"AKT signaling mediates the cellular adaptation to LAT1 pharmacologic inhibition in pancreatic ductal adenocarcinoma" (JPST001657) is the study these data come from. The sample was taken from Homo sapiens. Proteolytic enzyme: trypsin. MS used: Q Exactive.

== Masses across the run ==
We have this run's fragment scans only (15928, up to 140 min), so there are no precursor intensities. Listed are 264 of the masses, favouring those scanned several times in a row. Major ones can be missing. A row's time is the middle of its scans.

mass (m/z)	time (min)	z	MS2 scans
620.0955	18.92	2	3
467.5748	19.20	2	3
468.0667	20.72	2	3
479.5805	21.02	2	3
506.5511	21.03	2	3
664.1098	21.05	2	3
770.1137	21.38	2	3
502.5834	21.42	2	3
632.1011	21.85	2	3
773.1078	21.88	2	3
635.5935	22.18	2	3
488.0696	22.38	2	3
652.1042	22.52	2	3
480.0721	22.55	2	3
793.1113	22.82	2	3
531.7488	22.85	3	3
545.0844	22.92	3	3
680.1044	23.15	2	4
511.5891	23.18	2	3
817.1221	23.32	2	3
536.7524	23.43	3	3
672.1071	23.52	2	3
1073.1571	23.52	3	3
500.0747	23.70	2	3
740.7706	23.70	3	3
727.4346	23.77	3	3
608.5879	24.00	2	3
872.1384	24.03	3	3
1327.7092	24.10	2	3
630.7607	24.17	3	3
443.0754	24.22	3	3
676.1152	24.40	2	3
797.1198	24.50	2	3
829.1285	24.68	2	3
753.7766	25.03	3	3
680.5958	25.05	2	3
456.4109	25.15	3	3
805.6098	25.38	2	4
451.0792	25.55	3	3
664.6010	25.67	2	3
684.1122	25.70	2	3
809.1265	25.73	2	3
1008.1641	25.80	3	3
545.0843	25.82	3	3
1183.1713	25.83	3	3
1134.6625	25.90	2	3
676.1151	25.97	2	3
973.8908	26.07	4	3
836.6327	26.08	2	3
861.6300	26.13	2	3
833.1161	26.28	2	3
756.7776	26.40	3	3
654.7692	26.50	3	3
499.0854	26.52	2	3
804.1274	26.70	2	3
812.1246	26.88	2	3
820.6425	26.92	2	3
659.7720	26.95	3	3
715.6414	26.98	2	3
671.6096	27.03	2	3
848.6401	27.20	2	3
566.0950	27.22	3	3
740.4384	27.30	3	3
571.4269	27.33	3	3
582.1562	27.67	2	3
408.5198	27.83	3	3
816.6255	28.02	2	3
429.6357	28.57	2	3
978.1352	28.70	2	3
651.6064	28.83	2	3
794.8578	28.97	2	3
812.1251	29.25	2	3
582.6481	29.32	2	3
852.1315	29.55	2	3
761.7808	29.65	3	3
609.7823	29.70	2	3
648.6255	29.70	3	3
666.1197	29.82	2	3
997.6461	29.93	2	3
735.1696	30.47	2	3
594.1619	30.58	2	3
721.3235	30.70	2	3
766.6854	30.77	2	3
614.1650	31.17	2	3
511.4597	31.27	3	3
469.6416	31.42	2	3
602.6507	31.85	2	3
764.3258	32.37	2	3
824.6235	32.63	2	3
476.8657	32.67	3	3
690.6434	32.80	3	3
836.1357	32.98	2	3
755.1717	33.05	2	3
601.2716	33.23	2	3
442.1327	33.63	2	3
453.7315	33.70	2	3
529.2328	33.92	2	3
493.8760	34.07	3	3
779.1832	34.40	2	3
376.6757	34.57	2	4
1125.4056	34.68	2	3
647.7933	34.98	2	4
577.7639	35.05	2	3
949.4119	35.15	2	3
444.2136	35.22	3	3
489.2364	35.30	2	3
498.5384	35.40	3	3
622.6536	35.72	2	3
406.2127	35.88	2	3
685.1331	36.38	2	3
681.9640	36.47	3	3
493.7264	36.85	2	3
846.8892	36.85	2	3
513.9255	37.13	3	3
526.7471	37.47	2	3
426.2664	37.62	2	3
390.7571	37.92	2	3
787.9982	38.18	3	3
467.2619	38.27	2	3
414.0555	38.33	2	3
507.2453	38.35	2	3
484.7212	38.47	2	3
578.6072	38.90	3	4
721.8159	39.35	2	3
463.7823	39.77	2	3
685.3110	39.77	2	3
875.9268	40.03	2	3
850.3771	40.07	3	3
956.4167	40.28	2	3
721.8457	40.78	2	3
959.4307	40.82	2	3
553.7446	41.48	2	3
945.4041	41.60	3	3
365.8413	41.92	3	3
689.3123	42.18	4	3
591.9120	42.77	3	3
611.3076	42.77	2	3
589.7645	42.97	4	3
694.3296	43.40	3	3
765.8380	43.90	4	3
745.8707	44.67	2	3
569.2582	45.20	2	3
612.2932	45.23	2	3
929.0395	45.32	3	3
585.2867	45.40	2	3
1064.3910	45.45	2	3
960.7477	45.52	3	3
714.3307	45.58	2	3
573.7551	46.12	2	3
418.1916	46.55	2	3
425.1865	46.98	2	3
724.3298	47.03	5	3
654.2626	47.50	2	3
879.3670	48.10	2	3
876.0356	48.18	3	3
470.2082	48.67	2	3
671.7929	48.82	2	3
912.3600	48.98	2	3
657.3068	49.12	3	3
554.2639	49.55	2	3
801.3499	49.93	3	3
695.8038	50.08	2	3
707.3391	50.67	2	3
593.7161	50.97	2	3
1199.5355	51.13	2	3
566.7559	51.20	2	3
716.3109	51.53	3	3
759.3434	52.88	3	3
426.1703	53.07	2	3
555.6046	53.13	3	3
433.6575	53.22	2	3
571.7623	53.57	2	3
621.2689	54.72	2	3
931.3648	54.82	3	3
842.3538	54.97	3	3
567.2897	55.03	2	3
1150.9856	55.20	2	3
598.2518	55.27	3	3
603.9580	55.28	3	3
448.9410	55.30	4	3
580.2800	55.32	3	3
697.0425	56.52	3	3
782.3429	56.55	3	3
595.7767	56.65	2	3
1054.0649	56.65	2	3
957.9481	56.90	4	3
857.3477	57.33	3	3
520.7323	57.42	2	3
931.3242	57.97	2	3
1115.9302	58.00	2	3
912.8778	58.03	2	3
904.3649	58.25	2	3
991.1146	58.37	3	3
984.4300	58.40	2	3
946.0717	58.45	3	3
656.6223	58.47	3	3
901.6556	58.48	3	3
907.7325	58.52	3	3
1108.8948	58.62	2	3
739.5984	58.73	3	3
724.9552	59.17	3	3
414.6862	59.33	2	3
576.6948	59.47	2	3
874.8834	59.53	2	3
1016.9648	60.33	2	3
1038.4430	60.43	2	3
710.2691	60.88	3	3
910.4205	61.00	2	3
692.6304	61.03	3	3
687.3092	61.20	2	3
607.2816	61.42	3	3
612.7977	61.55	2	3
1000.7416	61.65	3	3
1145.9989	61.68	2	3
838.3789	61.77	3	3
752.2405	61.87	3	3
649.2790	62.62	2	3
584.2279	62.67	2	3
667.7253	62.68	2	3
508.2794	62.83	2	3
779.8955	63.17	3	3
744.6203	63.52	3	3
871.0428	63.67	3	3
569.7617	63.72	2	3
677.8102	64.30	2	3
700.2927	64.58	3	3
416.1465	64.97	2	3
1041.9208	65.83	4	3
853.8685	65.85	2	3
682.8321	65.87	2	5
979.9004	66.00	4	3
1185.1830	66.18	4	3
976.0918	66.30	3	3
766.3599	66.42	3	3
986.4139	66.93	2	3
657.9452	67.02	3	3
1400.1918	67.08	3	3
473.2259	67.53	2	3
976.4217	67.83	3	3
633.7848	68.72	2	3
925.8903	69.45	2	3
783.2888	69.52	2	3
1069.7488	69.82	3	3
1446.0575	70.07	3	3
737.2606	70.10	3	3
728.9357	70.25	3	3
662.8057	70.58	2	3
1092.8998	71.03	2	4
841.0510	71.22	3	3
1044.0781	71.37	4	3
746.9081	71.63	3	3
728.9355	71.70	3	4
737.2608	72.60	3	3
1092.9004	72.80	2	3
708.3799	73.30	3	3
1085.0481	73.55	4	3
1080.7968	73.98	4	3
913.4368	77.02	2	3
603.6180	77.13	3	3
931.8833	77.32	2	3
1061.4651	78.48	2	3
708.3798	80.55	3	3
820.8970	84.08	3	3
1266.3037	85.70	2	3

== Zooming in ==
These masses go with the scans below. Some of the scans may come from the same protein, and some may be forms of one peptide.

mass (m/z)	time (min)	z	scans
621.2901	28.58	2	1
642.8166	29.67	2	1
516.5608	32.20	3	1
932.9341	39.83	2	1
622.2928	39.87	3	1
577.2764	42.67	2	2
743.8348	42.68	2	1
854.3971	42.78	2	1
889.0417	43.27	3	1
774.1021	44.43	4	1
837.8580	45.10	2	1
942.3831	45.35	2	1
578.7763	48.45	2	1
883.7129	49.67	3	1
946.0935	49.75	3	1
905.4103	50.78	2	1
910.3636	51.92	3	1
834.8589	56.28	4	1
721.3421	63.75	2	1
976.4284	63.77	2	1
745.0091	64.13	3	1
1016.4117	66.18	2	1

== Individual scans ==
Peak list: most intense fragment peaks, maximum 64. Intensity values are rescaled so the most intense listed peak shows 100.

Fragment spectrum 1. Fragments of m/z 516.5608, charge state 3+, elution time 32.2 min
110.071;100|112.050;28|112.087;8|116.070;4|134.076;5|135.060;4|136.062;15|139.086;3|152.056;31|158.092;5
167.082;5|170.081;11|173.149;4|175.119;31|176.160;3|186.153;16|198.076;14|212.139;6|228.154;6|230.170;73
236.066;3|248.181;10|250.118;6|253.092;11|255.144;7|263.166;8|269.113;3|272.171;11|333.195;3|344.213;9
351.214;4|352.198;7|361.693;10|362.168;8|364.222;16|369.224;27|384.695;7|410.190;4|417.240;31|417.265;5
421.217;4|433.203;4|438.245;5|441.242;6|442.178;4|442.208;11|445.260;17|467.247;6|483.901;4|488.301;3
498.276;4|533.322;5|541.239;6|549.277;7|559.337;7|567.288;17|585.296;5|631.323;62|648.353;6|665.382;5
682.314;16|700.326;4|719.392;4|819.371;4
Assignment: [TMT6plex]-NTADHDES[Phospho]PPR (prob. 0.99)
What each peak is:
110.071;100 Imm-H|112.050;28 none|112.087;8 Imm-R-17|116.070;4 none|134.076;5 none|135.060;4 none|136.062;15 none|139.086;3 none|152.056;31 none|158.092;5 y1-17
167.082;5 none|170.081;11 none|173.149;4 none|175.119;31 y1|176.160;3 none|186.153;16 none|198.076;14 none|212.139;6 none|228.154;6 none|230.170;73 cleaved tag
236.066;3 none|248.181;10 none|250.118;6 none|253.092;11 int. DH|255.144;7 y2-17|263.166;8 none|269.113;3 none|272.171;11 y2|333.195;3 none|344.213;9 b1
351.214;4 y3-18|352.198;7 y3-17|361.693;10 none|362.168;8 none|364.222;16 none|369.224;27 y3|384.695;7 b5^2|410.190;4 y7-98^2|417.240;31 none|417.265;5 a2
421.217;4 none|433.203;4 b6-18^2|438.245;5 y4-98|441.242;6 none|442.178;4 none|442.208;11 b6^2|445.260;17 b2|467.247;6 none|483.901;4 precursor-98^3|488.301;3 a3
498.276;4 none|533.322;5 none|541.239;6 b8-98^2|549.277;7 none|559.337;7 none|567.288;17 y5-98|585.296;5 none|631.323;62 b4|648.353;6 none|665.382;5 none
682.314;16 y6-98|700.326;4 none|719.392;4 none|819.371;4 y7-98

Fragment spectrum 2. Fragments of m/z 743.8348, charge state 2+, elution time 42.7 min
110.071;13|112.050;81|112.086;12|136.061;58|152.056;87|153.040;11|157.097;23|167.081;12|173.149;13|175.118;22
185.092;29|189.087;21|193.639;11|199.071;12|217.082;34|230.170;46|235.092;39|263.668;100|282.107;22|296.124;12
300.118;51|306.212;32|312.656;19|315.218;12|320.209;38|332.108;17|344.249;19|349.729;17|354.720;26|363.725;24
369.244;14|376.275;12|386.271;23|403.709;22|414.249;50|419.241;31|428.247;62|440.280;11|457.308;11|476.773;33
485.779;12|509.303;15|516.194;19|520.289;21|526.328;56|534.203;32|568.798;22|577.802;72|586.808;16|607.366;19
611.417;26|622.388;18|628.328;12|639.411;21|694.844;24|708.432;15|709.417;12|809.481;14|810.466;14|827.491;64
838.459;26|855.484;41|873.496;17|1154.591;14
Assignment: [TMT6plex]-RAS[Phospho]ISEPSDTD (prob. 0.99)
What each peak is:
110.071;13 none|112.050;81 none|112.086;12 Imm-R-17|136.061;58 none|152.056;87 none|153.040;11 none|157.097;23 none|167.081;12 none|173.149;13 none|175.118;22 none
185.092;29 none|189.087;21 none|193.639;11 none|199.071;12 none|217.082;34 y2-18|230.170;46 cleaved tag|235.092;39 y2|263.668;100 none|282.107;22 int. PSD-18|296.124;12 none
300.118;51 int. PSD|306.212;32 none|312.656;19 none|315.218;12 none|320.209;38 none|332.108;17 y3-18|344.249;19 none|349.729;17 none|354.720;26 none|363.725;24 b5-98^2
369.244;14 none|376.275;12 none|386.271;23 b1|403.709;22 b5-18^2|414.249;50 none|419.241;31 none|428.247;62 b6-98^2|440.280;11 b2-17|457.308;11 b2|476.773;33 b7-98^2
485.779;12 none|509.303;15 none|516.194;19 y5-18|520.289;21 b8-98^2|526.328;56 b3-98|534.203;32 y5|568.798;22 none|577.802;72 b9-98^2|586.808;16 none|607.366;19 none
611.417;26 none|622.388;18 none|628.328;12 b10-98^2|639.411;21 b4-98|694.844;24 precursor-98^2|708.432;15 none|709.417;12 none|809.481;14 none|810.466;14 none|827.491;64 none
838.459;26 none|855.484;41 b6-98|873.496;17 none|1154.591;14 b9-98

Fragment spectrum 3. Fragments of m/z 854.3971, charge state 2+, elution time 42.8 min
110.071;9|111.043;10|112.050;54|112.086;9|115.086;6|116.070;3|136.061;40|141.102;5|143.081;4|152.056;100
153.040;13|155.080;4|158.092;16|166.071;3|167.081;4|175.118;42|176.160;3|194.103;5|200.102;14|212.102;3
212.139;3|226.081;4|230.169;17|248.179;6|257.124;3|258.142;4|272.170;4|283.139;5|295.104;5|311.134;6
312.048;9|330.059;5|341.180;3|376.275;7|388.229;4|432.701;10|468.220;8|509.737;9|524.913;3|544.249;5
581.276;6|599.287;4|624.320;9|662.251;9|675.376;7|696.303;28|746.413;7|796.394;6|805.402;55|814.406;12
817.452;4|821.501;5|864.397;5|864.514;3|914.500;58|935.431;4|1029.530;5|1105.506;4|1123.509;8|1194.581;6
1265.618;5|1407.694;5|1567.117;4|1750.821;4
Assignment: [Acetyl]-AS[Phospho]QNRDPAATSVAAAR (prob. 0.99)
What each peak is:
110.071;9 none|111.043;10 none|112.050;54 none|112.086;9 Imm-R-17|115.086;6 none|116.070;3 none|136.061;40 none|141.102;5 none|143.081;4 none|152.056;100 none
153.040;13 none|155.080;4 none|158.092;16 y1-17|166.071;3 none|167.081;4 none|175.118;42 y1|176.160;3 none|194.103;5 none|200.102;14 none|212.102;3 none
212.139;3 none|226.081;4 none|230.169;17 none|248.179;6 none|257.124;3 none|258.142;4 int. SVA|272.170;4 none|283.139;5 none|295.104;5 none|311.134;6 b3-98
312.048;9 none|330.059;5 none|341.180;3 int. PAAT|376.275;7 none|388.229;4 y4|432.701;10 b8-98^2|468.220;8 b9-98^2|509.737;9 none|524.913;3 none|544.249;5 none
581.276;6 b5-98|599.287;4 none|624.320;9 none|662.251;9 none|675.376;7 y7|696.303;28 b13^2|746.413;7 y8|796.394;6 none|805.402;55 precursor-98^2|814.406;12 none
817.452;4 y9|821.501;5 none|864.397;5 b8-98|864.514;3 none|914.500;58 y10|935.431;4 b9-98|1029.530;5 y11|1105.506;4 none|1123.509;8 b11-98|1194.581;6 none
1265.618;5 none|1407.694;5 none|1567.117;4 none|1750.821;4 none

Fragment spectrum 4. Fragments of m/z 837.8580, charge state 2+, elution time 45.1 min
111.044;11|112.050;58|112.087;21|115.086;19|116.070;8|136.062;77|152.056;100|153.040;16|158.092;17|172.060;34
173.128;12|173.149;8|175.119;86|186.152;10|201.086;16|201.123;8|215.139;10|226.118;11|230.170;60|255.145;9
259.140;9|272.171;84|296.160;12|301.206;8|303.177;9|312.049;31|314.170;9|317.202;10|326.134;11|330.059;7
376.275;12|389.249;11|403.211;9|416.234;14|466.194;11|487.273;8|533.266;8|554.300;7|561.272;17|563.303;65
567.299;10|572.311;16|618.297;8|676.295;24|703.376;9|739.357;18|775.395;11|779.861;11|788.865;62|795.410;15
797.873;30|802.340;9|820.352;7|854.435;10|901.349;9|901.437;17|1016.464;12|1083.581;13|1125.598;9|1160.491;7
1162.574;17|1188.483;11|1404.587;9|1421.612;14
Assignment: [TMT6plex]-SEDDES[Phospho]GAGELTR (prob. 0.99)
What each peak is:
111.044;11 none|112.050;58 none|112.087;21 Imm-R-17|115.086;19 none|116.070;8 none|136.062;77 none|152.056;100 none|153.040;16 none|158.092;17 y1-17|172.060;34 none
173.128;12 none|173.149;8 none|175.119;86 y1|186.152;10 none|201.086;16 none|201.123;8 none|215.139;10 none|226.118;11 none|230.170;60 cleaved tag|255.145;9 none
259.140;9 y2-17|272.171;84 none|296.160;12 none|301.206;8 none|303.177;9 none|312.049;31 none|314.170;9 none|317.202;10 b1|326.134;11 none|330.059;7 none
376.275;12 none|389.249;11 y3|403.211;9 none|416.234;14 none|466.194;11 none|487.273;8 none|533.266;8 a3|554.300;7 none|561.272;17 b3|563.303;65 none
567.299;10 none|572.311;16 none|618.297;8 none|676.295;24 b4|703.376;9 y7|739.357;18 none|775.395;11 none|779.861;11 none|788.865;62 precursor-98^2|795.410;15 none
797.873;30 none|802.340;9 none|820.352;7 none|854.435;10 none|901.349;9 none|901.437;17 y9-98|1016.464;12 y10-98|1083.581;13 none|1125.598;9 none|1160.491;7 none
1162.574;17 none|1188.483;11 b10-98|1404.587;9 none|1421.612;14 none

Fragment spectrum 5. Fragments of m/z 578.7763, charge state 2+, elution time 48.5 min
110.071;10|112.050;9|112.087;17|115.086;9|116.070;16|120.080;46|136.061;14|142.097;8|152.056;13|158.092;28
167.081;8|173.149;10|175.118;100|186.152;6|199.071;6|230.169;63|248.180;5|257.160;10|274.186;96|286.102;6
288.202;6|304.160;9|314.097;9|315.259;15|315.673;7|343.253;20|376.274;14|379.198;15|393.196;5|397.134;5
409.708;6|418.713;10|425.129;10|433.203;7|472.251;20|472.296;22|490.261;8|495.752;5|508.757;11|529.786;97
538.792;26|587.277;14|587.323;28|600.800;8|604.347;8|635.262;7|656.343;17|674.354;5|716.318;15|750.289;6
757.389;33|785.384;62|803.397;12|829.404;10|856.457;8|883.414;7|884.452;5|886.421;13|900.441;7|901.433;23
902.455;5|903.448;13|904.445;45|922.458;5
Assignment: [TMT6plex]-LEDS[Phospho]EVR (prob. 0.99)
What each peak is:
110.071;10 none|112.050;9 none|112.087;17 Imm-R-17|115.086;9 none|116.070;16 none|120.080;46 none|136.061;14 none|142.097;8 none|152.056;13 none|158.092;28 y1-17
167.081;8 none|173.149;10 none|175.118;100 y1|186.152;6 none|199.071;6 none|230.169;63 cleaved tag|248.180;5 none|257.160;10 y2-17|274.186;96 y2|286.102;6 none
288.202;6 none|304.160;9 none|314.097;9 none|315.259;15 a1|315.673;7 none|343.253;20 b1|376.274;14 none|379.198;15 none|393.196;5 none|397.134;5 none
409.708;6 none|418.713;10 none|425.129;10 none|433.203;7 none|472.251;20 y4-98|472.296;22 b2|490.261;8 none|495.752;5 none|508.757;11 none|529.786;97 precursor-98^2
538.792;26 none|587.277;14 y5-98|587.323;28 b3|600.800;8 none|604.347;8 none|635.262;7 none|656.343;17 b4-98|674.354;5 none|716.318;15 y6-98|750.289;6 none
757.389;33 none|785.384;62 b5-98|803.397;12 none|829.404;10 none|856.457;8 none|883.414;7 none|884.452;5 b6-98|886.421;13 none|900.441;7 none|901.433;23 none
902.455;5 none|903.448;13 none|904.445;45 none|922.458;5 none

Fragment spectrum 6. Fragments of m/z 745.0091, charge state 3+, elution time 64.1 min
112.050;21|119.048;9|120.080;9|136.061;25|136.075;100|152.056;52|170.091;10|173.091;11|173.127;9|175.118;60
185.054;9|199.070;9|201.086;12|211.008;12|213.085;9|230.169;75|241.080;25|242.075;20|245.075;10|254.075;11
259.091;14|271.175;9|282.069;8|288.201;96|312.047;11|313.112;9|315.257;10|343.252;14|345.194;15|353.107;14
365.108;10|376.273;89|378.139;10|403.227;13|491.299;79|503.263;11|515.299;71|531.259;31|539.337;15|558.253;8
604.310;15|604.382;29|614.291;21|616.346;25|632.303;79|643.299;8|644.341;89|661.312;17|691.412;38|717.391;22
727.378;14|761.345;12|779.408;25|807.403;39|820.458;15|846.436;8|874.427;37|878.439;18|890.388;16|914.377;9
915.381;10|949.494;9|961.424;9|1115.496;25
Assignment: [TMT6plex]-DGETLEGS[Phospho]DAEESLDK[TMT6plex] (prob. 0.99)
What each peak is:
112.050;21 none|119.048;9 none|120.080;9 none|136.061;25 none|136.075;100 none|152.056;52 none|170.091;10 none|173.091;11 none|173.127;9 none|175.118;60 none
185.054;9 none|199.070;9 none|201.086;12 none|211.008;12 none|213.085;9 none|230.169;75 cleaved tag|241.080;25 none|242.075;20 none|245.075;10 none|254.075;11 none
259.091;14 none|271.175;9 none|282.069;8 none|288.201;96 none|312.047;11 none|313.112;9 none|315.257;10 none|343.252;14 none|345.194;15 b1|353.107;14 none
365.108;10 none|376.273;89 y1|378.139;10 none|403.227;13 none|491.299;79 y2|503.263;11 a3|515.299;71 none|531.259;31 b3|539.337;15 none|558.253;8 none
604.310;15 a4|604.382;29 y3|614.291;21 b4-18|616.346;25 none|632.303;79 b4|643.299;8 none|644.341;89 none|661.312;17 none|691.412;38 y4|717.391;22 none
727.378;14 b5-18|761.345;12 none|779.408;25 none|807.403;39 none|820.458;15 y5|846.436;8 a6|874.427;37 b6|878.439;18 none|890.388;16 none|914.377;9 none
915.381;10 none|949.494;9 y6|961.424;9 none|1115.496;25 b9-98

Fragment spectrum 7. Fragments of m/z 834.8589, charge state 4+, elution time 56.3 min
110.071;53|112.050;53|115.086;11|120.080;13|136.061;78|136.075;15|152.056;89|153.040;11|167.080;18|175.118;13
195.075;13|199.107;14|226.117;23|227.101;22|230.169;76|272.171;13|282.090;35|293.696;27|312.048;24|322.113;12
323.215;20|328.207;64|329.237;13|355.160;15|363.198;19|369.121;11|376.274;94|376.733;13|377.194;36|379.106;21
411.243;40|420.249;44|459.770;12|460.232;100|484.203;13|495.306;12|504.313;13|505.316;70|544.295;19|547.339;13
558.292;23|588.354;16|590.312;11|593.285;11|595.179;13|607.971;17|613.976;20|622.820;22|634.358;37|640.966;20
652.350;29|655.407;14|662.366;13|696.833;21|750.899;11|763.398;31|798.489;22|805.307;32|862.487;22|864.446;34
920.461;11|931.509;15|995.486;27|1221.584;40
Assignment: [TMT6plex]-VTRS[Phospho]PS[Phospho]PVPQEEHS[Phospho]DPEMTEEEK[TMT6plex] (prob. 0.98)
What each peak is:
110.071;53 Imm-H|112.050;53 none|115.086;11 none|120.080;13 none|136.061;78 none|136.075;15 none|152.056;89 none|153.040;11 none|167.080;18 none|175.118;13 none
195.075;13 none|199.107;14 none|226.117;23 none|227.101;22 none|230.169;76 cleaved tag|272.171;13 none|282.090;35 none|293.696;27 b3^2|312.048;24 none|322.113;12 none
323.215;20 none|328.207;64 b4-98^2|329.237;13 b1|355.160;15 int. PQE|363.198;19 none|369.121;11 none|376.274;94 y1|376.733;13 b5-98^2|377.194;36 b4^2|379.106;21 none
411.243;40 none|420.249;44 none|459.770;12 none|460.232;100 b6-98^2|484.203;13 int. PQEE|495.306;12 none|504.313;13 none|505.316;70 y2|544.295;19 none|547.339;13 none
558.292;23 b8-98^2|588.354;16 none|590.312;11 none|593.285;11 none|595.179;13 none|607.971;17 none|613.976;20 none|622.820;22 none|634.358;37 y3|640.966;20 none
652.350;29 none|655.407;14 b4-98|662.366;13 none|696.833;21 none|750.899;11 none|763.398;31 y4|798.489;22 none|805.307;32 none|862.487;22 none|864.446;34 y5
920.461;11 none|931.509;15 none|995.486;27 y6|1221.584;40 y8

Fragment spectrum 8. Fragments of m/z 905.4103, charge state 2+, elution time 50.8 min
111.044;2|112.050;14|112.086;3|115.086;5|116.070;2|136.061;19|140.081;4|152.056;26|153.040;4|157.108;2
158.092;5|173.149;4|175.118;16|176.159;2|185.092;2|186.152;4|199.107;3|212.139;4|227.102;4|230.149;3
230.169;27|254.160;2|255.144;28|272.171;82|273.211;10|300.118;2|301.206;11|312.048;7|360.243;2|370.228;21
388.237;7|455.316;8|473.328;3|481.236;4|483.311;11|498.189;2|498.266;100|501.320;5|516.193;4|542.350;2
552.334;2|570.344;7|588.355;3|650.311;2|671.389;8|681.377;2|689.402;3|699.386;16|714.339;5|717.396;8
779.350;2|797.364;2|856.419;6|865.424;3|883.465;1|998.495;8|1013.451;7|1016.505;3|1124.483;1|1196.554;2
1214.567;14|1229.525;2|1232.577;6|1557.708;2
Assignment: [TMT6plex]-AS[Phospho]ISEPSDTDPEPR (prob. 0.70) or [TMT6plex]-ASIS[Phospho]EPSDTDPEPR (prob. 0.25)
What each peak is (top candidate):
111.044;2 none|112.050;14 none|112.086;3 Imm-R-17|115.086;5 none|116.070;2 none|136.061;19 none|140.081;4 none|152.056;26 none|153.040;4 none|157.108;2 y1-18
158.092;5 y1-17|173.149;4 none|175.118;16 y1|176.159;2 none|185.092;2 int. PS|186.152;4 none|199.107;3 int. EP-28|212.139;4 none|227.102;4 int. EP|230.149;3 none
230.169;27 cleaved tag|254.160;2 y2-18|255.144;28 y2-17|272.171;82 y2|273.211;10 a1|300.118;2 int. PSD|301.206;11 b1|312.048;7 none|360.243;2 none|370.228;21 b2-98
388.237;7 none|455.316;8 none|473.328;3 none|481.236;4 y4-17|483.311;11 b3-98|498.189;2 none|498.266;100 y4|501.320;5 none|516.193;4 int. PSDTD|542.350;2 none
552.334;2 none|570.344;7 b4-98|588.355;3 none|650.311;2 b4-18|671.389;8 none|681.377;2 none|689.402;3 none|699.386;16 b5-98|714.339;5 y6|717.396;8 none
779.350;2 b5-18|797.364;2 b5|856.419;6 precursor-98^2|865.424;3 none|883.465;1 b7-98|998.495;8 b8-98|1013.451;7 y9|1016.505;3 none|1124.483;1 y10-18|1196.554;2 none
1214.567;14 b10-98|1229.525;2 y11|1232.577;6 none|1557.708;2 none

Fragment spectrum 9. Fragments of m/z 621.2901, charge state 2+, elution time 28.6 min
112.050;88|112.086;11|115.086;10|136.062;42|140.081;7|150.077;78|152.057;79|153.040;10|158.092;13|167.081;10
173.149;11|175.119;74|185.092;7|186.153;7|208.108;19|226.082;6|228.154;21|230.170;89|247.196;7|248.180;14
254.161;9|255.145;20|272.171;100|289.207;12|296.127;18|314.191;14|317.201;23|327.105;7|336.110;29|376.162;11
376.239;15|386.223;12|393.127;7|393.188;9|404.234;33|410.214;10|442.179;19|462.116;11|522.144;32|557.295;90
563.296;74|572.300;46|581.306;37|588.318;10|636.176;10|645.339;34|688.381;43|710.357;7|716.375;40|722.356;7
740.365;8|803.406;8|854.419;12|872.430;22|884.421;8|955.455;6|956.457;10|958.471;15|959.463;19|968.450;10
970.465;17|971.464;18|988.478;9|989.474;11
Assignment: [TMT6plex]-SSPSGASS[Phospho]PR (prob. 0.99)
What each peak is:
112.050;88 none|112.086;11 Imm-R-17|115.086;10 none|136.062;42 none|140.081;7 none|150.077;78 none|152.057;79 none|153.040;10 none|158.092;13 y1-17|167.081;10 none
173.149;11 none|175.119;74 y1|185.092;7 none|186.153;7 none|208.108;19 none|226.082;6 none|228.154;21 none|230.170;89 cleaved tag|247.196;7 none|248.180;14 none
254.161;9 y2-18|255.145;20 y2-17|272.171;100 y2|289.207;12 a1|296.127;18 none|314.191;14 none|317.201;23 b1|327.105;7 none|336.110;29 none|376.162;11 none
376.239;15 a2|386.223;12 b2-18|393.127;7 none|393.188;9 none|404.234;33 b2|410.214;10 none|442.179;19 none|462.116;11 none|522.144;32 none|557.295;90 none
563.296;74 none|572.300;46 precursor-98^2|581.306;37 none|588.318;10 b4|636.176;10 none|645.339;34 b5|688.381;43 a6|710.357;7 none|716.375;40 b6|722.356;7 none
740.365;8 y8-98|803.406;8 b7|854.419;12 none|872.430;22 b8-98|884.421;8 none|955.455;6 none|956.457;10 none|958.471;15 none|959.463;19 none|968.450;10 none
970.465;17 none|971.464;18 none|988.478;9 none|989.474;11 none

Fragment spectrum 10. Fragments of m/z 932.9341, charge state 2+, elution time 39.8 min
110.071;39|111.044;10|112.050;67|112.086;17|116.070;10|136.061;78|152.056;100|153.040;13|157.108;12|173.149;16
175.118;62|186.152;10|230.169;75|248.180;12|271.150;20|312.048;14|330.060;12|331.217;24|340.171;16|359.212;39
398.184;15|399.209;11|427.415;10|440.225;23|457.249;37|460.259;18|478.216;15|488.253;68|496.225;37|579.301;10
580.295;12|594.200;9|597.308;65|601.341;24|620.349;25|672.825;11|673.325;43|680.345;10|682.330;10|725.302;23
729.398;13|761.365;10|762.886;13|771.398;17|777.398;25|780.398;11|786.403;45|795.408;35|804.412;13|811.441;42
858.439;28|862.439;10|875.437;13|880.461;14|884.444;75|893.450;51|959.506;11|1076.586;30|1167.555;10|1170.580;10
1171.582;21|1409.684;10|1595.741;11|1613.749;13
Assignment: [TMT6plex]-EEIQETQT[Phospho]PTHSR (prob. 0.95)
What each peak is:
110.071;39 Imm-H|111.044;10 none|112.050;67 none|112.086;17 Imm-R-17|116.070;10 none|136.061;78 none|152.056;100 none|153.040;13 none|157.108;12 y1-18|173.149;16 none
175.118;62 y1|186.152;10 none|230.169;75 cleaved tag|248.180;12 none|271.150;20 none|312.048;14 none|330.060;12 none|331.217;24 a1|340.171;16 none|359.212;39 b1
398.184;15 none|399.209;11 y3|427.415;10 none|440.225;23 none|457.249;37 none|460.259;18 a2|478.216;15 none|488.253;68 b2|496.225;37 none|579.301;10 y5-18
580.295;12 none|594.200;9 none|597.308;65 y5|601.341;24 b3|620.349;25 none|672.825;11 none|673.325;43 none|680.345;10 y6-98|682.330;10 none|725.302;23 none
729.398;13 b4|761.365;10 none|762.886;13 none|771.398;17 none|777.398;25 none|780.398;11 none|786.403;45 none|795.408;35 none|804.412;13 none|811.441;42 none
858.439;28 b5|862.439;10 none|875.437;13 none|880.461;14 none|884.444;75 none|893.450;51 none|959.506;11 none|1076.586;30 none|1167.555;10 none|1170.580;10 b8-98
1171.582;21 none|1409.684;10 none|1595.741;11 none|1613.749;13 none

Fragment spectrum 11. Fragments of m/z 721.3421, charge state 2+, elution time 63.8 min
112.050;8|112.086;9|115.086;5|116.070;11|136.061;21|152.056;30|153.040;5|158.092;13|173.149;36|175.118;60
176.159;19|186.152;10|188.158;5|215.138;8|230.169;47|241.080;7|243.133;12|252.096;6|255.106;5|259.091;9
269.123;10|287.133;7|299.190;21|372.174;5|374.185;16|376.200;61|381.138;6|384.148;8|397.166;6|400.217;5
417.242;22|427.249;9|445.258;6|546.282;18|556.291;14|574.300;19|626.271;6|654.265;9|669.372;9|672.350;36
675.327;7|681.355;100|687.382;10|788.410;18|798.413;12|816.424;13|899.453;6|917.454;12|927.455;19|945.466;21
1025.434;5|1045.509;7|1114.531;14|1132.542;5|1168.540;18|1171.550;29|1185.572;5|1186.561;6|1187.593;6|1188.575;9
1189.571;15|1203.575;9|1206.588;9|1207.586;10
Assignment: [TMT6plex]-S[Phospho]QEIEELER (prob. 0.99)
What each peak is:
112.050;8 none|112.086;9 Imm-R-17|115.086;5 none|116.070;11 none|136.061;21 none|152.056;30 none|153.040;5 none|158.092;13 y1-17|173.149;36 none|175.118;60 y1
176.159;19 none|186.152;10 none|188.158;5 none|215.138;8 none|230.169;47 cleaved tag|241.080;7 none|243.133;12 none|252.096;6 none|255.106;5 none|259.091;9 none
269.123;10 none|287.133;7 y2-17|299.190;21 none|372.174;5 int. EIE|374.185;16 none|376.200;61 none|381.138;6 none|384.148;8 none|397.166;6 b1|400.217;5 y3-17
417.242;22 y3|427.249;9 b2-98|445.258;6 none|546.282;18 y4|556.291;14 b3-98|574.300;19 none|626.271;6 a3|654.265;9 b3|669.372;9 b4-98|672.350;36 precursor-98^2
675.327;7 y5|681.355;100 none|687.382;10 none|788.410;18 y6|798.413;12 b5-98|816.424;13 none|899.453;6 none|917.454;12 y7|927.455;19 b6-98|945.466;21 none
1025.434;5 b6|1045.509;7 y8|1114.531;14 none|1132.542;5 none|1168.540;18 none|1171.550;29 none|1185.572;5 none|1186.561;6 none|1187.593;6 none|1188.575;9 none
1189.571;15 none|1203.575;9 none|1206.588;9 none|1207.586;10 none

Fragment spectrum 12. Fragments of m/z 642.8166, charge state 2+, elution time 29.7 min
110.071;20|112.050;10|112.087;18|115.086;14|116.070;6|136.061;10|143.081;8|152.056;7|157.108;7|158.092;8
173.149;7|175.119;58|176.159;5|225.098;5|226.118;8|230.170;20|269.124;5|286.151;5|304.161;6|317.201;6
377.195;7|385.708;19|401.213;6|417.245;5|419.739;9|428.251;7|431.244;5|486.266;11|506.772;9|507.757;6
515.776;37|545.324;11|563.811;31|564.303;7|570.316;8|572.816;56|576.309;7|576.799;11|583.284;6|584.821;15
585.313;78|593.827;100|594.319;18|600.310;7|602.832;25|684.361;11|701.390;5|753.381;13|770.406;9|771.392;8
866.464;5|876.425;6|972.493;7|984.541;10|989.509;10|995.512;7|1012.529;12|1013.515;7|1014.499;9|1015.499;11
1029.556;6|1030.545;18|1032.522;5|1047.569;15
Assignment: [TMT6plex]-SNRNS[Phospho]IER (prob. 0.99)
What each peak is:
110.071;20 none|112.050;10 none|112.087;18 Imm-R-17|115.086;14 none|116.070;6 none|136.061;10 none|143.081;8 none|152.056;7 none|157.108;7 y1-18|158.092;8 y1-17
173.149;7 none|175.119;58 y1|176.159;5 none|225.098;5 none|226.118;8 none|230.170;20 cleaved tag|269.124;5 none|286.151;5 y2-18|304.161;6 y2|317.201;6 b1
377.195;7 none|385.708;19 b5-98^2|401.213;6 none|417.245;5 y3|419.739;9 none|428.251;7 none|431.244;5 b2|486.266;11 y4-98|506.772;9 b7-98^2|507.757;6 none
515.776;37 none|545.324;11 none|563.811;31 none|564.303;7 none|570.316;8 b3-17|572.816;56 none|576.309;7 none|576.799;11 none|583.284;6 none|584.821;15 none
585.313;78 none|593.827;100 precursor-98^2|594.319;18 none|600.310;7 y5-98|602.832;25 none|684.361;11 b4-17|701.390;5 b4|753.381;13 none|770.406;9 b5-98|771.392;8 none
866.464;5 none|876.425;6 none|972.493;7 none|984.541;10 none|989.509;10 none|995.512;7 none|1012.529;12 b7-98|1013.515;7 none|1014.499;9 none|1015.499;11 none
1029.556;6 none|1030.545;18 none|1032.522;5 none|1047.569;15 none

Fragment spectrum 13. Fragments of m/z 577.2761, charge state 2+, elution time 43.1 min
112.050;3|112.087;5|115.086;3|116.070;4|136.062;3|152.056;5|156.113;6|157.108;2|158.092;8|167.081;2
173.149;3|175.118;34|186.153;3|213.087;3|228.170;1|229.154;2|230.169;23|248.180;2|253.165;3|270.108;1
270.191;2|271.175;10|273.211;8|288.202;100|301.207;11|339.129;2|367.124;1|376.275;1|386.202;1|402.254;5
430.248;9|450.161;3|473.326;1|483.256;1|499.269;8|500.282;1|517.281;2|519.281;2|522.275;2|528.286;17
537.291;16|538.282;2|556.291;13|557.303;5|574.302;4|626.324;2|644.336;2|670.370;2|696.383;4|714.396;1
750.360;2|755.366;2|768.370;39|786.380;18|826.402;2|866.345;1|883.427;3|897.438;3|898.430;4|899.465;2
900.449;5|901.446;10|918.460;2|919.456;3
Assignment: [TMT6plex]-AES[Phospho]GPDLR (prob. 0.99)
What each peak is:
112.050;3 none|112.087;5 Imm-R-17|115.086;3 none|116.070;4 none|136.062;3 none|152.056;5 none|156.113;6 none|157.108;2 y1-18|158.092;8 y1-17|167.081;2 none
173.149;3 none|175.118;34 y1|186.153;3 none|213.087;3 int. PD|228.170;1 none|229.154;2 none|230.169;23 cleaved tag|248.180;2 none|253.165;3 none|270.108;1 int. GPD
270.191;2 y2-18|271.175;10 y2-17|273.211;8 a1|288.202;100 y2|301.207;11 b1|339.129;2 none|367.124;1 none|376.275;1 none|386.202;1 y3-17|402.254;5 a2
430.248;9 b2|450.161;3 none|473.326;1 none|483.256;1 y4-17|499.269;8 b3-98|500.282;1 y4|517.281;2 none|519.281;2 none|522.275;2 none|528.286;17 precursor-98^2
537.291;16 none|538.282;2 none|556.291;13 b4-98|557.303;5 y5|574.302;4 none|626.324;2 y6-98|644.336;2 none|670.370;2 none|696.383;4 none|714.396;1 none
750.360;2 none|755.366;2 y7-98|768.370;39 b6-98|786.380;18 none|826.402;2 none|866.345;1 b6|883.427;3 none|897.438;3 none|898.430;4 none|899.465;2 none
900.449;5 none|901.446;10 none|918.460;2 none|919.456;3 none

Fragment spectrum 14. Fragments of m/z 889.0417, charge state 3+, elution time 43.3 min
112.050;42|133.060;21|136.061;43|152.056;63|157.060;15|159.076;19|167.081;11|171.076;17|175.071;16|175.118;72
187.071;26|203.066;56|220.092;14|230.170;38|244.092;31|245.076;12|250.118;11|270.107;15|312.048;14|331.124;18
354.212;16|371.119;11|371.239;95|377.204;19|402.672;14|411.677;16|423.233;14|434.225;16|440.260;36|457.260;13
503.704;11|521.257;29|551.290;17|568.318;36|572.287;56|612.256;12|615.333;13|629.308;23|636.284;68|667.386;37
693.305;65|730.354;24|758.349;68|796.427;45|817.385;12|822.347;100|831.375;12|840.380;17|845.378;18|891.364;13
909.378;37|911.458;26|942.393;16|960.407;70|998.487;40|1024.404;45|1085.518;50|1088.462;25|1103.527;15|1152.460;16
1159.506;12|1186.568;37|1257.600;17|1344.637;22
Assignment: [TMT6plex]-M[Oxidation]GSDGESDQASATSSDEVQS[Phospho]PVR (prob. 0.99)
What each peak is:
112.050;42 none|133.060;21 none|136.061;43 none|152.056;63 none|157.060;15 int. SS-18|159.076;19 int. AS|167.081;11 none|171.076;17 none|175.071;16 int. SS|175.118;72 y1
187.071;26 int. GE|203.066;56 int. SD|220.092;14 none|230.170;38 cleaved tag|244.092;31 int. DQ|245.076;12 int. DE|250.118;11 none|270.107;15 none|312.048;14 none|331.124;18 int. SDQ
354.212;16 y3-17|371.119;11 none|371.239;95 y3|377.204;19 b1|402.672;14 none|411.677;16 none|423.233;14 none|434.225;16 b2|440.260;36 y4-98|457.260;13 b3-64
503.704;11 none|521.257;29 b3|551.290;17 none|568.318;36 y5-98|572.287;56 b4-64|612.256;12 none|615.333;13 none|629.308;23 y12-98^2|636.284;68 b4|667.386;37 y6-98
693.305;65 b5|730.354;24 none|758.349;68 b6-64|796.427;45 y7-98|817.385;12 none|822.347;100 b6|831.375;12 none|840.380;17 none|845.378;18 b7-64|891.364;13 b7-18
909.378;37 b7|911.458;26 y8-98|942.393;16 none|960.407;70 b8-64|998.487;40 y9-98|1024.404;45 b8|1085.518;50 y10-98|1088.462;25 b9-64|1103.527;15 none|1152.460;16 b9
1159.506;12 b10-64|1186.568;37 y11-98|1257.600;17 y12-98|1344.637;22 y13-98

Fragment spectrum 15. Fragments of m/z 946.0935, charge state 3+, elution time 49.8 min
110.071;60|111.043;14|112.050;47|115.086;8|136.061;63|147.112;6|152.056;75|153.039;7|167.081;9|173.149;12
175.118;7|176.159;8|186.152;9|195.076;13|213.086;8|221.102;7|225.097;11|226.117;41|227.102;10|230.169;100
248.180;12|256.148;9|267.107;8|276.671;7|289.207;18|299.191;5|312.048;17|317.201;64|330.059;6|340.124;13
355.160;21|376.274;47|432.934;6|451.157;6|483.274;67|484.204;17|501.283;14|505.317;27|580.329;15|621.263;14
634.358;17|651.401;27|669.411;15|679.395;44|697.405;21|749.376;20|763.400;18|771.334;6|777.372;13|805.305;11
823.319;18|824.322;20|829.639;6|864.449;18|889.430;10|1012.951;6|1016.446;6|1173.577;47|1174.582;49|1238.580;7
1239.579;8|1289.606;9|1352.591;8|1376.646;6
Against scan 7, the neutral mass is about 500.15 Da lighter. Recurring here: scan 7's y1, y2, y3, y4 and y5.
Assignment: [TMT6plex]-SPS[Phospho]PVPQEEHSDPEM[Oxidation]TEEEK[TMT6plex] (prob. 0.90) or [TMT6plex]-SPSPVPQEEHS[Phospho]DPEM[Oxidation]TEEEK[TMT6plex] (prob. 0.10)
What each peak is (top candidate):
110.071;60 Imm-H|111.043;14 none|112.050;47 none|115.086;8 none|136.061;63 none|147.112;6 none|152.056;75 none|153.039;7 none|167.081;9 none|173.149;12 none
175.118;7 none|176.159;8 none|186.152;9 none|195.076;13 none|213.086;8 none|221.102;7 none|225.097;11 none|226.117;41 none|227.102;10 none|230.169;100 cleaved tag
248.180;12 none|256.148;9 none|267.107;8 none|276.671;7 none|289.207;18 a1|299.191;5 none|312.048;17 none|317.201;64 b1|330.059;6 none|340.124;13 int. HSD
355.160;21 int. PQE|376.274;47 y1|432.934;6 none|451.157;6 none|483.274;67 b3-98|484.204;17 int. PQEE|501.283;14 none|505.317;27 y2|580.329;15 b4-98|621.263;14 int. PQEEH
634.358;17 y3|651.401;27 none|669.411;15 none|679.395;44 b5-98|697.405;21 none|749.376;20 a5|763.400;18 y4|771.334;6 none|777.372;13 b5|805.305;11 none
823.319;18 none|824.322;20 none|829.639;6 none|864.449;18 y5|889.430;10 none|1012.951;6 none|1016.446;6 none|1173.577;47 y8-64|1174.582;49 y8-64 13C|1238.580;7 none
1239.579;8 none|1289.606;9 none|1352.591;8 none|1376.646;6 none

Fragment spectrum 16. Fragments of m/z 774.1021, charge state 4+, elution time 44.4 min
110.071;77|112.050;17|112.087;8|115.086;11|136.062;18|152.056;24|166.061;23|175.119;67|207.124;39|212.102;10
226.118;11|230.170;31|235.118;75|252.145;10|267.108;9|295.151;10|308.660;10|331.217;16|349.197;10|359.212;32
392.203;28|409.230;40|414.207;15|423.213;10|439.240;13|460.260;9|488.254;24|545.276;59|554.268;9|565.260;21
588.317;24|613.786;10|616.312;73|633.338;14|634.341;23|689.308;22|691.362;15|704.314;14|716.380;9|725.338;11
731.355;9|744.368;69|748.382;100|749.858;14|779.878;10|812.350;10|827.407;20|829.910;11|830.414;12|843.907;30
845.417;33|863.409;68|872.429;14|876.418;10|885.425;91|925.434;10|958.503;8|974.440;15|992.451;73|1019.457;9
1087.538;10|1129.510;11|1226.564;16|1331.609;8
Assignment: [TMT6plex]-EEGAQTLEEDRAQT[Phospho]PHEDGGPQPHR (prob. 0.99)
What each peak is:
110.071;77 Imm-H|112.050;17 none|112.087;8 Imm-R-17|115.086;11 none|136.062;18 none|152.056;24 none|166.061;23 none|175.119;67 y1|207.124;39 int. PH-28|212.102;10 int. GGP
226.118;11 int. PQ|230.170;31 cleaved tag|235.118;75 int. PH|252.145;10 none|267.108;9 int. HE|295.151;10 y2-17|308.660;10 none|331.217;16 a1|349.197;10 none|359.212;32 b1
392.203;28 y3-17|409.230;40 y3|414.207;15 none|423.213;10 none|439.240;13 none|460.260;9 a2|488.254;24 b2|545.276;59 b3|554.268;9 none|565.260;21 y10^2
588.317;24 a4|613.786;10 y11^2|616.312;73 b4|633.338;14 none|634.341;23 y5|689.308;22 none|691.362;15 y6|704.314;14 none|716.380;9 a5|725.338;11 none
731.355;9 y7-17|744.368;69 b5|748.382;100 y7|749.858;14 none|779.878;10 b12^2|812.350;10 none|827.407;20 b6-18|829.910;11 none|830.414;12 none|843.907;30 b13^2
845.417;33 b6|863.409;68 y8|872.429;14 none|876.418;10 none|885.425;91 b14-98^2|925.434;10 none|958.503;8 b7|974.440;15 y9-18|992.451;73 y9|1019.457;9 y18-98^2
1087.538;10 b8|1129.510;11 y10|1226.564;16 y11|1331.609;8 b10

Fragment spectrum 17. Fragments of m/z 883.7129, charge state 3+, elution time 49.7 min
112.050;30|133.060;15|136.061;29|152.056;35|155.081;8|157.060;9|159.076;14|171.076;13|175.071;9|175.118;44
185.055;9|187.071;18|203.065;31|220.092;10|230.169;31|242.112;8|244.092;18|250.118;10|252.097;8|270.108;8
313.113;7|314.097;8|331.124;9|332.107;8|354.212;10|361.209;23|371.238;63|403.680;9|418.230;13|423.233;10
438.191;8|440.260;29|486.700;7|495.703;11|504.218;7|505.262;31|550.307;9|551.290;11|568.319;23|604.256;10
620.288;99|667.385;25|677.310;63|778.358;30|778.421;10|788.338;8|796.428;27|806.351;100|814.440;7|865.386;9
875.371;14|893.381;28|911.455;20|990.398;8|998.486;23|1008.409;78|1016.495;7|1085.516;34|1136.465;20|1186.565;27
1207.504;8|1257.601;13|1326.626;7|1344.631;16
Compared with scan 14, this peptide measures about 15.99 Da lighter. The peaks in common include that scan's y1 and y3. Shifted by that mass: that scan's b1 to 361.21, b2 to 418.23, b3 to 505.26, b4 to 620.29, b5 to 677.31.
Assignment: [TMT6plex]-MGSDGESDQASATSSDEVQS[Phospho]PVR (prob. 0.99)
What each peak is:
112.050;30 none|133.060;15 none|136.061;29 none|152.056;35 none|155.081;8 none|157.060;9 int. SS-18|159.076;14 int. AS|171.076;13 none|175.071;9 int. SS|175.118;44 y1
185.055;9 int. SD-18|187.071;18 int. GE|203.065;31 int. SD|220.092;10 none|230.169;31 cleaved tag|242.112;8 none|244.092;18 int. DQ|250.118;10 none|252.097;8 none|270.108;8 none
313.113;7 int. SDQ-18|314.097;8 int. ESD-18|331.124;9 int. SDQ|332.107;8 int. ESD|354.212;10 y3-17|361.209;23 b1|371.238;63 y3|403.680;9 none|418.230;13 b2|423.233;10 none
438.191;8 none|440.260;29 y4-98|486.700;7 none|495.703;11 none|504.218;7 none|505.262;31 b3|550.307;9 none|551.290;11 none|568.319;23 y5-98|604.256;10 none
620.288;99 b4|667.385;25 y6-98|677.310;63 b5|778.358;30 a6|778.421;10 none|788.338;8 b6-18|796.428;27 y7-98|806.351;100 b6|814.440;7 none|865.386;9 a7
875.371;14 b7-18|893.381;28 b7|911.455;20 y8-98|990.398;8 b8-18|998.486;23 y9-98|1008.409;78 b8|1016.495;7 none|1085.516;34 y10-98|1136.465;20 b9|1186.565;27 y11-98
1207.504;8 b10|1257.601;13 y12-98|1326.626;7 none|1344.631;16 y13-98

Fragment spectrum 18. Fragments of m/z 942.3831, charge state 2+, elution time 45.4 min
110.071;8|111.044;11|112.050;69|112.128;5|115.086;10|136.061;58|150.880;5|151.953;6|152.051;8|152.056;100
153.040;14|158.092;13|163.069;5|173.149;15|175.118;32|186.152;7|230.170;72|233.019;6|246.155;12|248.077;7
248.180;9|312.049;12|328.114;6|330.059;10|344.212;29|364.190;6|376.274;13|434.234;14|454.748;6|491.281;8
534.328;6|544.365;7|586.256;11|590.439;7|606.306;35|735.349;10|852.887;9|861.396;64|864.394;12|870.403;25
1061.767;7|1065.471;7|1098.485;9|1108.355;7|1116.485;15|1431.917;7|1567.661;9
Assignment: [TMT6plex]-NFDEESNAS[Phospho]M[Oxidation]STAR (prob. 0.60) or [TMT6plex]-NFDEES[Phospho]NASM[Oxidation]STAR (prob. 0.25)
What each peak is (top candidate):
110.071;8 none|111.044;11 none|112.050;69 none|112.128;5 none|115.086;10 none|136.061;58 none|150.880;5 none|151.953;6 none|152.051;8 none|152.056;100 none
153.040;14 none|158.092;13 y1-17|163.069;5 none|173.149;15 none|175.118;32 y1|186.152;7 none|230.170;72 cleaved tag|233.019;6 none|246.155;12 y2|248.077;7 none
248.180;9 none|312.049;12 none|328.114;6 none|330.059;10 none|344.212;29 b1|364.190;6 none|376.274;13 none|434.234;14 y4|454.748;6 none|491.281;8 b2
534.328;6 none|544.365;7 none|586.256;11 none|590.439;7 none|606.306;35 b3|735.349;10 b4|852.887;9 none|861.396;64 none|864.394;12 b5|870.403;25 none
1061.767;7 none|1065.471;7 b7|1098.485;9 none|1108.355;7 none|1116.485;15 none|1431.917;7 none|1567.661;9 none

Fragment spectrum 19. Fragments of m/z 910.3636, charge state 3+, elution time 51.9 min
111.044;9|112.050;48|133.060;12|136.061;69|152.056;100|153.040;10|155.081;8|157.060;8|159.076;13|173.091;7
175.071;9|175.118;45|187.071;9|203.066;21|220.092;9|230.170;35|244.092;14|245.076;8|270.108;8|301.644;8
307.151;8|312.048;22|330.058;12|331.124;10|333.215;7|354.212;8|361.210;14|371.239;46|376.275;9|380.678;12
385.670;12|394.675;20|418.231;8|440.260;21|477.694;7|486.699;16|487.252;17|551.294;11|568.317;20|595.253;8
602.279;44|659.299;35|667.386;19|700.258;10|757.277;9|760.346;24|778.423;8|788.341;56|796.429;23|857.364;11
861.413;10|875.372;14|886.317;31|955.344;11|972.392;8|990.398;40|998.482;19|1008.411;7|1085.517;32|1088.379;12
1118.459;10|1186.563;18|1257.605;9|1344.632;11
Compared with scan 17, this peptide measures about 79.95 Da heavier. Recurring here: that scan's b1, b2, y1 and y3. Moved by the same mass: that scan's b5 to 757.28, b6 to 886.32, b8 to 1088.38.
Assignment: [TMT6plex]-MGS[Phospho]DGESDQASATSSDEVQS[Phospho]PVR (prob. 0.99)
What each peak is:
111.044;9 none|112.050;48 none|133.060;12 none|136.061;69 none|152.056;100 none|153.040;10 none|155.081;8 int. AT-18|157.060;8 int. SS-18|159.076;13 int. AS|173.091;7 int. AT
175.071;9 int. SS|175.118;45 y1|187.071;9 int. GE|203.066;21 int. SD|220.092;9 none|230.170;35 cleaved tag|244.092;14 int. DQ|245.076;8 int. DE|270.108;8 none|301.644;8 none
307.151;8 none|312.048;22 none|330.058;12 none|331.124;10 int. SDQ|333.215;7 a1|354.212;8 y3-17|361.210;14 b1|371.239;46 y3|376.275;9 none|380.678;12 none
385.670;12 none|394.675;20 none|418.231;8 b2|440.260;21 y4-98|477.694;7 none|486.699;16 none|487.252;17 b3-98|551.294;11 none|568.317;20 y5-98|595.253;8 none
602.279;44 b4-98|659.299;35 b5-98|667.386;19 y6-98|700.258;10 b4|757.277;9 b5|760.346;24 none|778.423;8 none|788.341;56 b6-98|796.429;23 y7-98|857.364;11 none
861.413;10 none|875.372;14 b7-98|886.317;31 b6|955.344;11 b7-18|972.392;8 none|990.398;40 b8-98|998.482;19 y9-98|1008.411;7 none|1085.517;32 y10-98|1088.379;12 b8
1118.459;10 b9-98|1186.563;18 y11-98|1257.605;9 y12-98|1344.632;11 y13-98

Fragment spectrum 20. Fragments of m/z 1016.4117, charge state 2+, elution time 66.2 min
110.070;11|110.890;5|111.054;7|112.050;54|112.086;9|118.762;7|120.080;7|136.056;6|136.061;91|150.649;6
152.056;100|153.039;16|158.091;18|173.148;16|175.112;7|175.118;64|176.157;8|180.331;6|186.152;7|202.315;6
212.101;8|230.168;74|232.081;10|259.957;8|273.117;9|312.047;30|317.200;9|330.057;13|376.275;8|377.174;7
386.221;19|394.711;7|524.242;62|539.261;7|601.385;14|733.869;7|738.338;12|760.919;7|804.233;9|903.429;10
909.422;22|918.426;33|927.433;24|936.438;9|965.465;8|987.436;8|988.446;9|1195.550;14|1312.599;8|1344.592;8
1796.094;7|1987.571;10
Assignment: [TMT6plex]-SS[Phospho]GS[Phospho]ETEQVVDFSDR (prob. 0.90)
What each peak is:
110.070;11 none|110.890;5 none|111.054;7 none|112.050;54 none|112.086;9 Imm-R-17|118.762;7 none|120.080;7 Imm-F|136.056;6 none|136.061;91 none|150.649;6 none
152.056;100 none|153.039;16 none|158.091;18 y1-17|173.148;16 none|175.112;7 none|175.118;64 y1|176.157;8 none|180.331;6 none|186.152;7 none|202.315;6 none
212.101;8 none|230.168;74 cleaved tag|232.081;10 none|259.957;8 none|273.117;9 y2-17|312.047;30 none|317.200;9 b1|330.057;13 none|376.275;8 none|377.174;7 y3
386.221;19 b2-98|394.711;7 none|524.242;62 y4|539.261;7 none|601.385;14 none|733.869;7 none|738.338;12 y6|760.919;7 none|804.233;9 none|903.429;10 none
909.422;22 none|918.426;33 none|927.433;24 none|936.438;9 none|965.465;8 y8|987.436;8 none|988.446;9 none|1195.550;14 y10|1312.599;8 none|1344.592;8 none
1796.094;7 none|1987.571;10 none

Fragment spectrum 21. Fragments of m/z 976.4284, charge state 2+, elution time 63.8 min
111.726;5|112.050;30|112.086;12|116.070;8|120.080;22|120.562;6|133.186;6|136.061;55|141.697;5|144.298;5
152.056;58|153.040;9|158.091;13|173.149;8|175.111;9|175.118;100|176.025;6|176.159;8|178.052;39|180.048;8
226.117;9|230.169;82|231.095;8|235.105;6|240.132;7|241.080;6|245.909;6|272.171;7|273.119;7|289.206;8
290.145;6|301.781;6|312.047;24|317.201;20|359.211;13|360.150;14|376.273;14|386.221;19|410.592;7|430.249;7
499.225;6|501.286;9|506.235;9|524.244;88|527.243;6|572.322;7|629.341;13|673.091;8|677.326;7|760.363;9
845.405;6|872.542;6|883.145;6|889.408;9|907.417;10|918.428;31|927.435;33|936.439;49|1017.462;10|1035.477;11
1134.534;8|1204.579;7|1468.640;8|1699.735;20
Against scan 20, the neutral mass is about 79.97 Da lighter. Shared peaks include that scan's b1, y1 and y4.
Assignment: [TMT6plex]-SSGSET[Phospho]EQVVDFSDR (prob. 0.65) or [TMT6plex]-SSGSETEQVVDFS[Phospho]DR (prob. 0.15) or [TMT6plex]-SS[Phospho]GSETEQVVDFSDR (prob. 0.15)
What each peak is (top candidate):
111.726;5 none|112.050;30 none|112.086;12 Imm-R-17|116.070;8 none|120.080;22 Imm-F|120.562;6 none|133.186;6 none|136.061;55 none|141.697;5 none|144.298;5 none
152.056;58 none|153.040;9 none|158.091;13 y1-17|173.149;8 none|175.111;9 none|175.118;100 y1|176.025;6 none|176.159;8 none|178.052;39 none|180.048;8 none
226.117;9 none|230.169;82 cleaved tag|231.095;8 none|235.105;6 none|240.132;7 none|241.080;6 none|245.909;6 none|272.171;7 none|273.119;7 y2-17|289.206;8 a1
290.145;6 y2|301.781;6 none|312.047;24 none|317.201;20 b1|359.211;13 none|360.150;14 y3-17|376.273;14 none|386.221;19 b2-18|410.592;7 none|430.249;7 none
499.225;6 none|501.286;9 none|506.235;9 y4-18|524.244;88 y4|527.243;6 none|572.322;7 none|629.341;13 none|673.091;8 none|677.326;7 b5|760.363;9 b6-98
845.405;6 none|872.542;6 none|883.145;6 none|889.408;9 b7-98|907.417;10 none|918.428;31 none|927.435;33 precursor-98^2|936.439;49 none|1017.462;10 b8-98|1035.477;11 none
1134.534;8 none|1204.579;7 none|1468.640;8 none|1699.735;20 none

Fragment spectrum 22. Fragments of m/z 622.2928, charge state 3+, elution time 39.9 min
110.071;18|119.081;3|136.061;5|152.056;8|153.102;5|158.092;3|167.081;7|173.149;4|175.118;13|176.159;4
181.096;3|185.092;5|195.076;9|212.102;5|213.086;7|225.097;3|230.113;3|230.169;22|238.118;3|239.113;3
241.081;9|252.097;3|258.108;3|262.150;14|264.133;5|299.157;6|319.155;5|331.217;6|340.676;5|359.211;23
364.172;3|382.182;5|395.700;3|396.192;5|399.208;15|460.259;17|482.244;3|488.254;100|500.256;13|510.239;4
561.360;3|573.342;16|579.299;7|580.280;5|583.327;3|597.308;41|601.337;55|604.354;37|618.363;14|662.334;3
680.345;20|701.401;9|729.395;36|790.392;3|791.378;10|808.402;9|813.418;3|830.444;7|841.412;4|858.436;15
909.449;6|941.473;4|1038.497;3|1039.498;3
Same neutral mass as scan 10, in a different charge state and at about the same time. Recurring here: scan 10's b1, b2, b3, b4, b5, y1, y3 and y5.
Assignment: [TMT6plex]-EEIQETQT[Phospho]PTHSR (prob. 0.99)
What each peak is:
110.071;18 Imm-H|119.081;3 none|136.061;5 none|152.056;8 none|153.102;5 none|158.092;3 y1-17|167.081;7 none|173.149;4 none|175.118;13 y1|176.159;4 none
181.096;3 none|185.092;5 none|195.076;9 none|212.102;5 int. TQ-18|213.086;7 none|225.097;3 int. HS|230.113;3 int. TQ|230.169;22 cleaved tag|238.118;3 none|239.113;3 int. TH
241.081;9 none|252.097;3 none|258.108;3 int. QE|262.150;14 y2|264.133;5 none|299.157;6 y5^2|319.155;5 none|331.217;6 a1|340.676;5 y6-98^2|359.211;23 b1
364.172;3 none|382.182;5 y3-17|395.700;3 none|396.192;5 none|399.208;15 y3|460.259;17 a2|482.244;3 y4-18|488.254;100 b2|500.256;13 y4|510.239;4 none
561.360;3 none|573.342;16 a3|579.299;7 y5-18|580.280;5 y5-17|583.327;3 b3-18|597.308;41 y5|601.337;55 b3|604.354;37 none|618.363;14 none|662.334;3 none
680.345;20 y6-98|701.401;9 a4|729.395;36 b4|790.392;3 none|791.378;10 none|808.402;9 y7-98|813.418;3 none|830.444;7 a5|841.412;4 b5-17|858.436;15 b5
909.449;6 y8-98|941.473;4 b6-18|1038.497;3 y9-98|1039.498;3 y9-98 13C

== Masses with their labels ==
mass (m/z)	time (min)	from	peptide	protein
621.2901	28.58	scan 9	[TMT6plex]-SSPSGASS[Phospho]PR	MYCBP2
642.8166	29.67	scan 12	[TMT6plex]-SNRNS[Phospho]IER	PNISR
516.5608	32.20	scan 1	[TMT6plex]-NTADHDES[Phospho]PPR	KAT7
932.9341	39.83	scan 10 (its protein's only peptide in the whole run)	[TMT6plex]-EEIQETQT[Phospho]PTHSR	NIFK (rests on one peptide)
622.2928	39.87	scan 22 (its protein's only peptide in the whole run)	[TMT6plex]-EEIQETQT[Phospho]PTHSR	NIFK (rests on one peptide)
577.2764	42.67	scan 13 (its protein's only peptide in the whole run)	[TMT6plex]-AES[Phospho]GPDLR	DSP (rests on one peptide)
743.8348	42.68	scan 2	[TMT6plex]-RAS[Phospho]ISEPSDTD	STK11IP
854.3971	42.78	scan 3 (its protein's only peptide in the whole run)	[Acetyl]-AS[Phospho]QNRDPAATSVAAAR	UBE2C (rests on one peptide)
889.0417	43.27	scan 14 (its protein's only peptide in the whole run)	[TMT6plex]-M[Oxidation]GSDGESDQASATSSDEVQS[Phospho]PVR	CDK16 (rests on one peptide)
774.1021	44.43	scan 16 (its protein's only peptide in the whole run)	[TMT6plex]-EEGAQTLEEDRAQT[Phospho]PHEDGGPQPHR	TRIM56 (rests on one peptide)
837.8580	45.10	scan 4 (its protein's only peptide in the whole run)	[TMT6plex]-SEDDES[Phospho]GAGELTR	MCM7 (rests on one peptide)
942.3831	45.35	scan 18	[TMT6plex]-NFDEESNAS[Phospho]M[Oxidation]STAR (site uncertain)	CHD7
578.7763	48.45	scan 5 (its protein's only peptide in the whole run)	[TMT6plex]-LEDS[Phospho]EVR	CCAR2 (rests on one peptide)
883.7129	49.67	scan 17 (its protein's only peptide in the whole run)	[TMT6plex]-MGSDGESDQASATSSDEVQS[Phospho]PVR	CDK16 (rests on one peptide)
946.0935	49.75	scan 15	[TMT6plex]-SPS[Phospho]PVPQEEHSDPEM[Oxidation]TEEEK[TMT6plex] (site uncertain)	PNISR
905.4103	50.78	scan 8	[TMT6plex]-AS[Phospho]ISEPSDTDPEPR (site uncertain)	STK11IP
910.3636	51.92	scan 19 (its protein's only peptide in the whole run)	[TMT6plex]-MGS[Phospho]DGESDQASATSSDEVQS[Phospho]PVR	CDK16 (rests on one peptide)
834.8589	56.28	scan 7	[TMT6plex]-VTRS[Phospho]PS[Phospho]PVPQEEHS[Phospho]DPEMTEEEK[TMT6plex]	PNISR
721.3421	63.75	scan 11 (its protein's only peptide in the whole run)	[TMT6plex]-S[Phospho]QEIEELER	CTIF (rests on one peptide)
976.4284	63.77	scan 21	[TMT6plex]-SSGSET[Phospho]EQVVDFSDR (site uncertain)	KAT7
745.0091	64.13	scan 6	[TMT6plex]-DGETLEGS[Phospho]DAEESLDK[TMT6plex]	CHD7
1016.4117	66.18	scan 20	[TMT6plex]-SS[Phospho]GS[Phospho]ETEQVVDFSDR	KAT7

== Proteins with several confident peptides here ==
- Scans 1, 20 and 21: 2 peptides of Histone acetyltransferase KAT7 (KAT7, O95251). These scans cover residues 99-113 and 117-127 of its 611 residues.
- Scans 2 and 8: 2 peptides of Serine/threonine-protein kinase 11-interacting protein (STK11IP, Q8N1F8). These scans cover residues 385-399 of its 1088 residues.
- Scans 6 and 18: 2 peptides of Chromodomain-helicase-DNA-binding protein 7 (CHD7, Q9P2D1). These scans cover residues 2267-2280 and 2949-2964 of its 2997 residues.
- Scans 7, 12 and 15: 3 peptides of Arginine/serine-rich protein PNISR (PNISR, Q8TF01). These scans cover residues 308-330 and 597-604 of its 805 residues.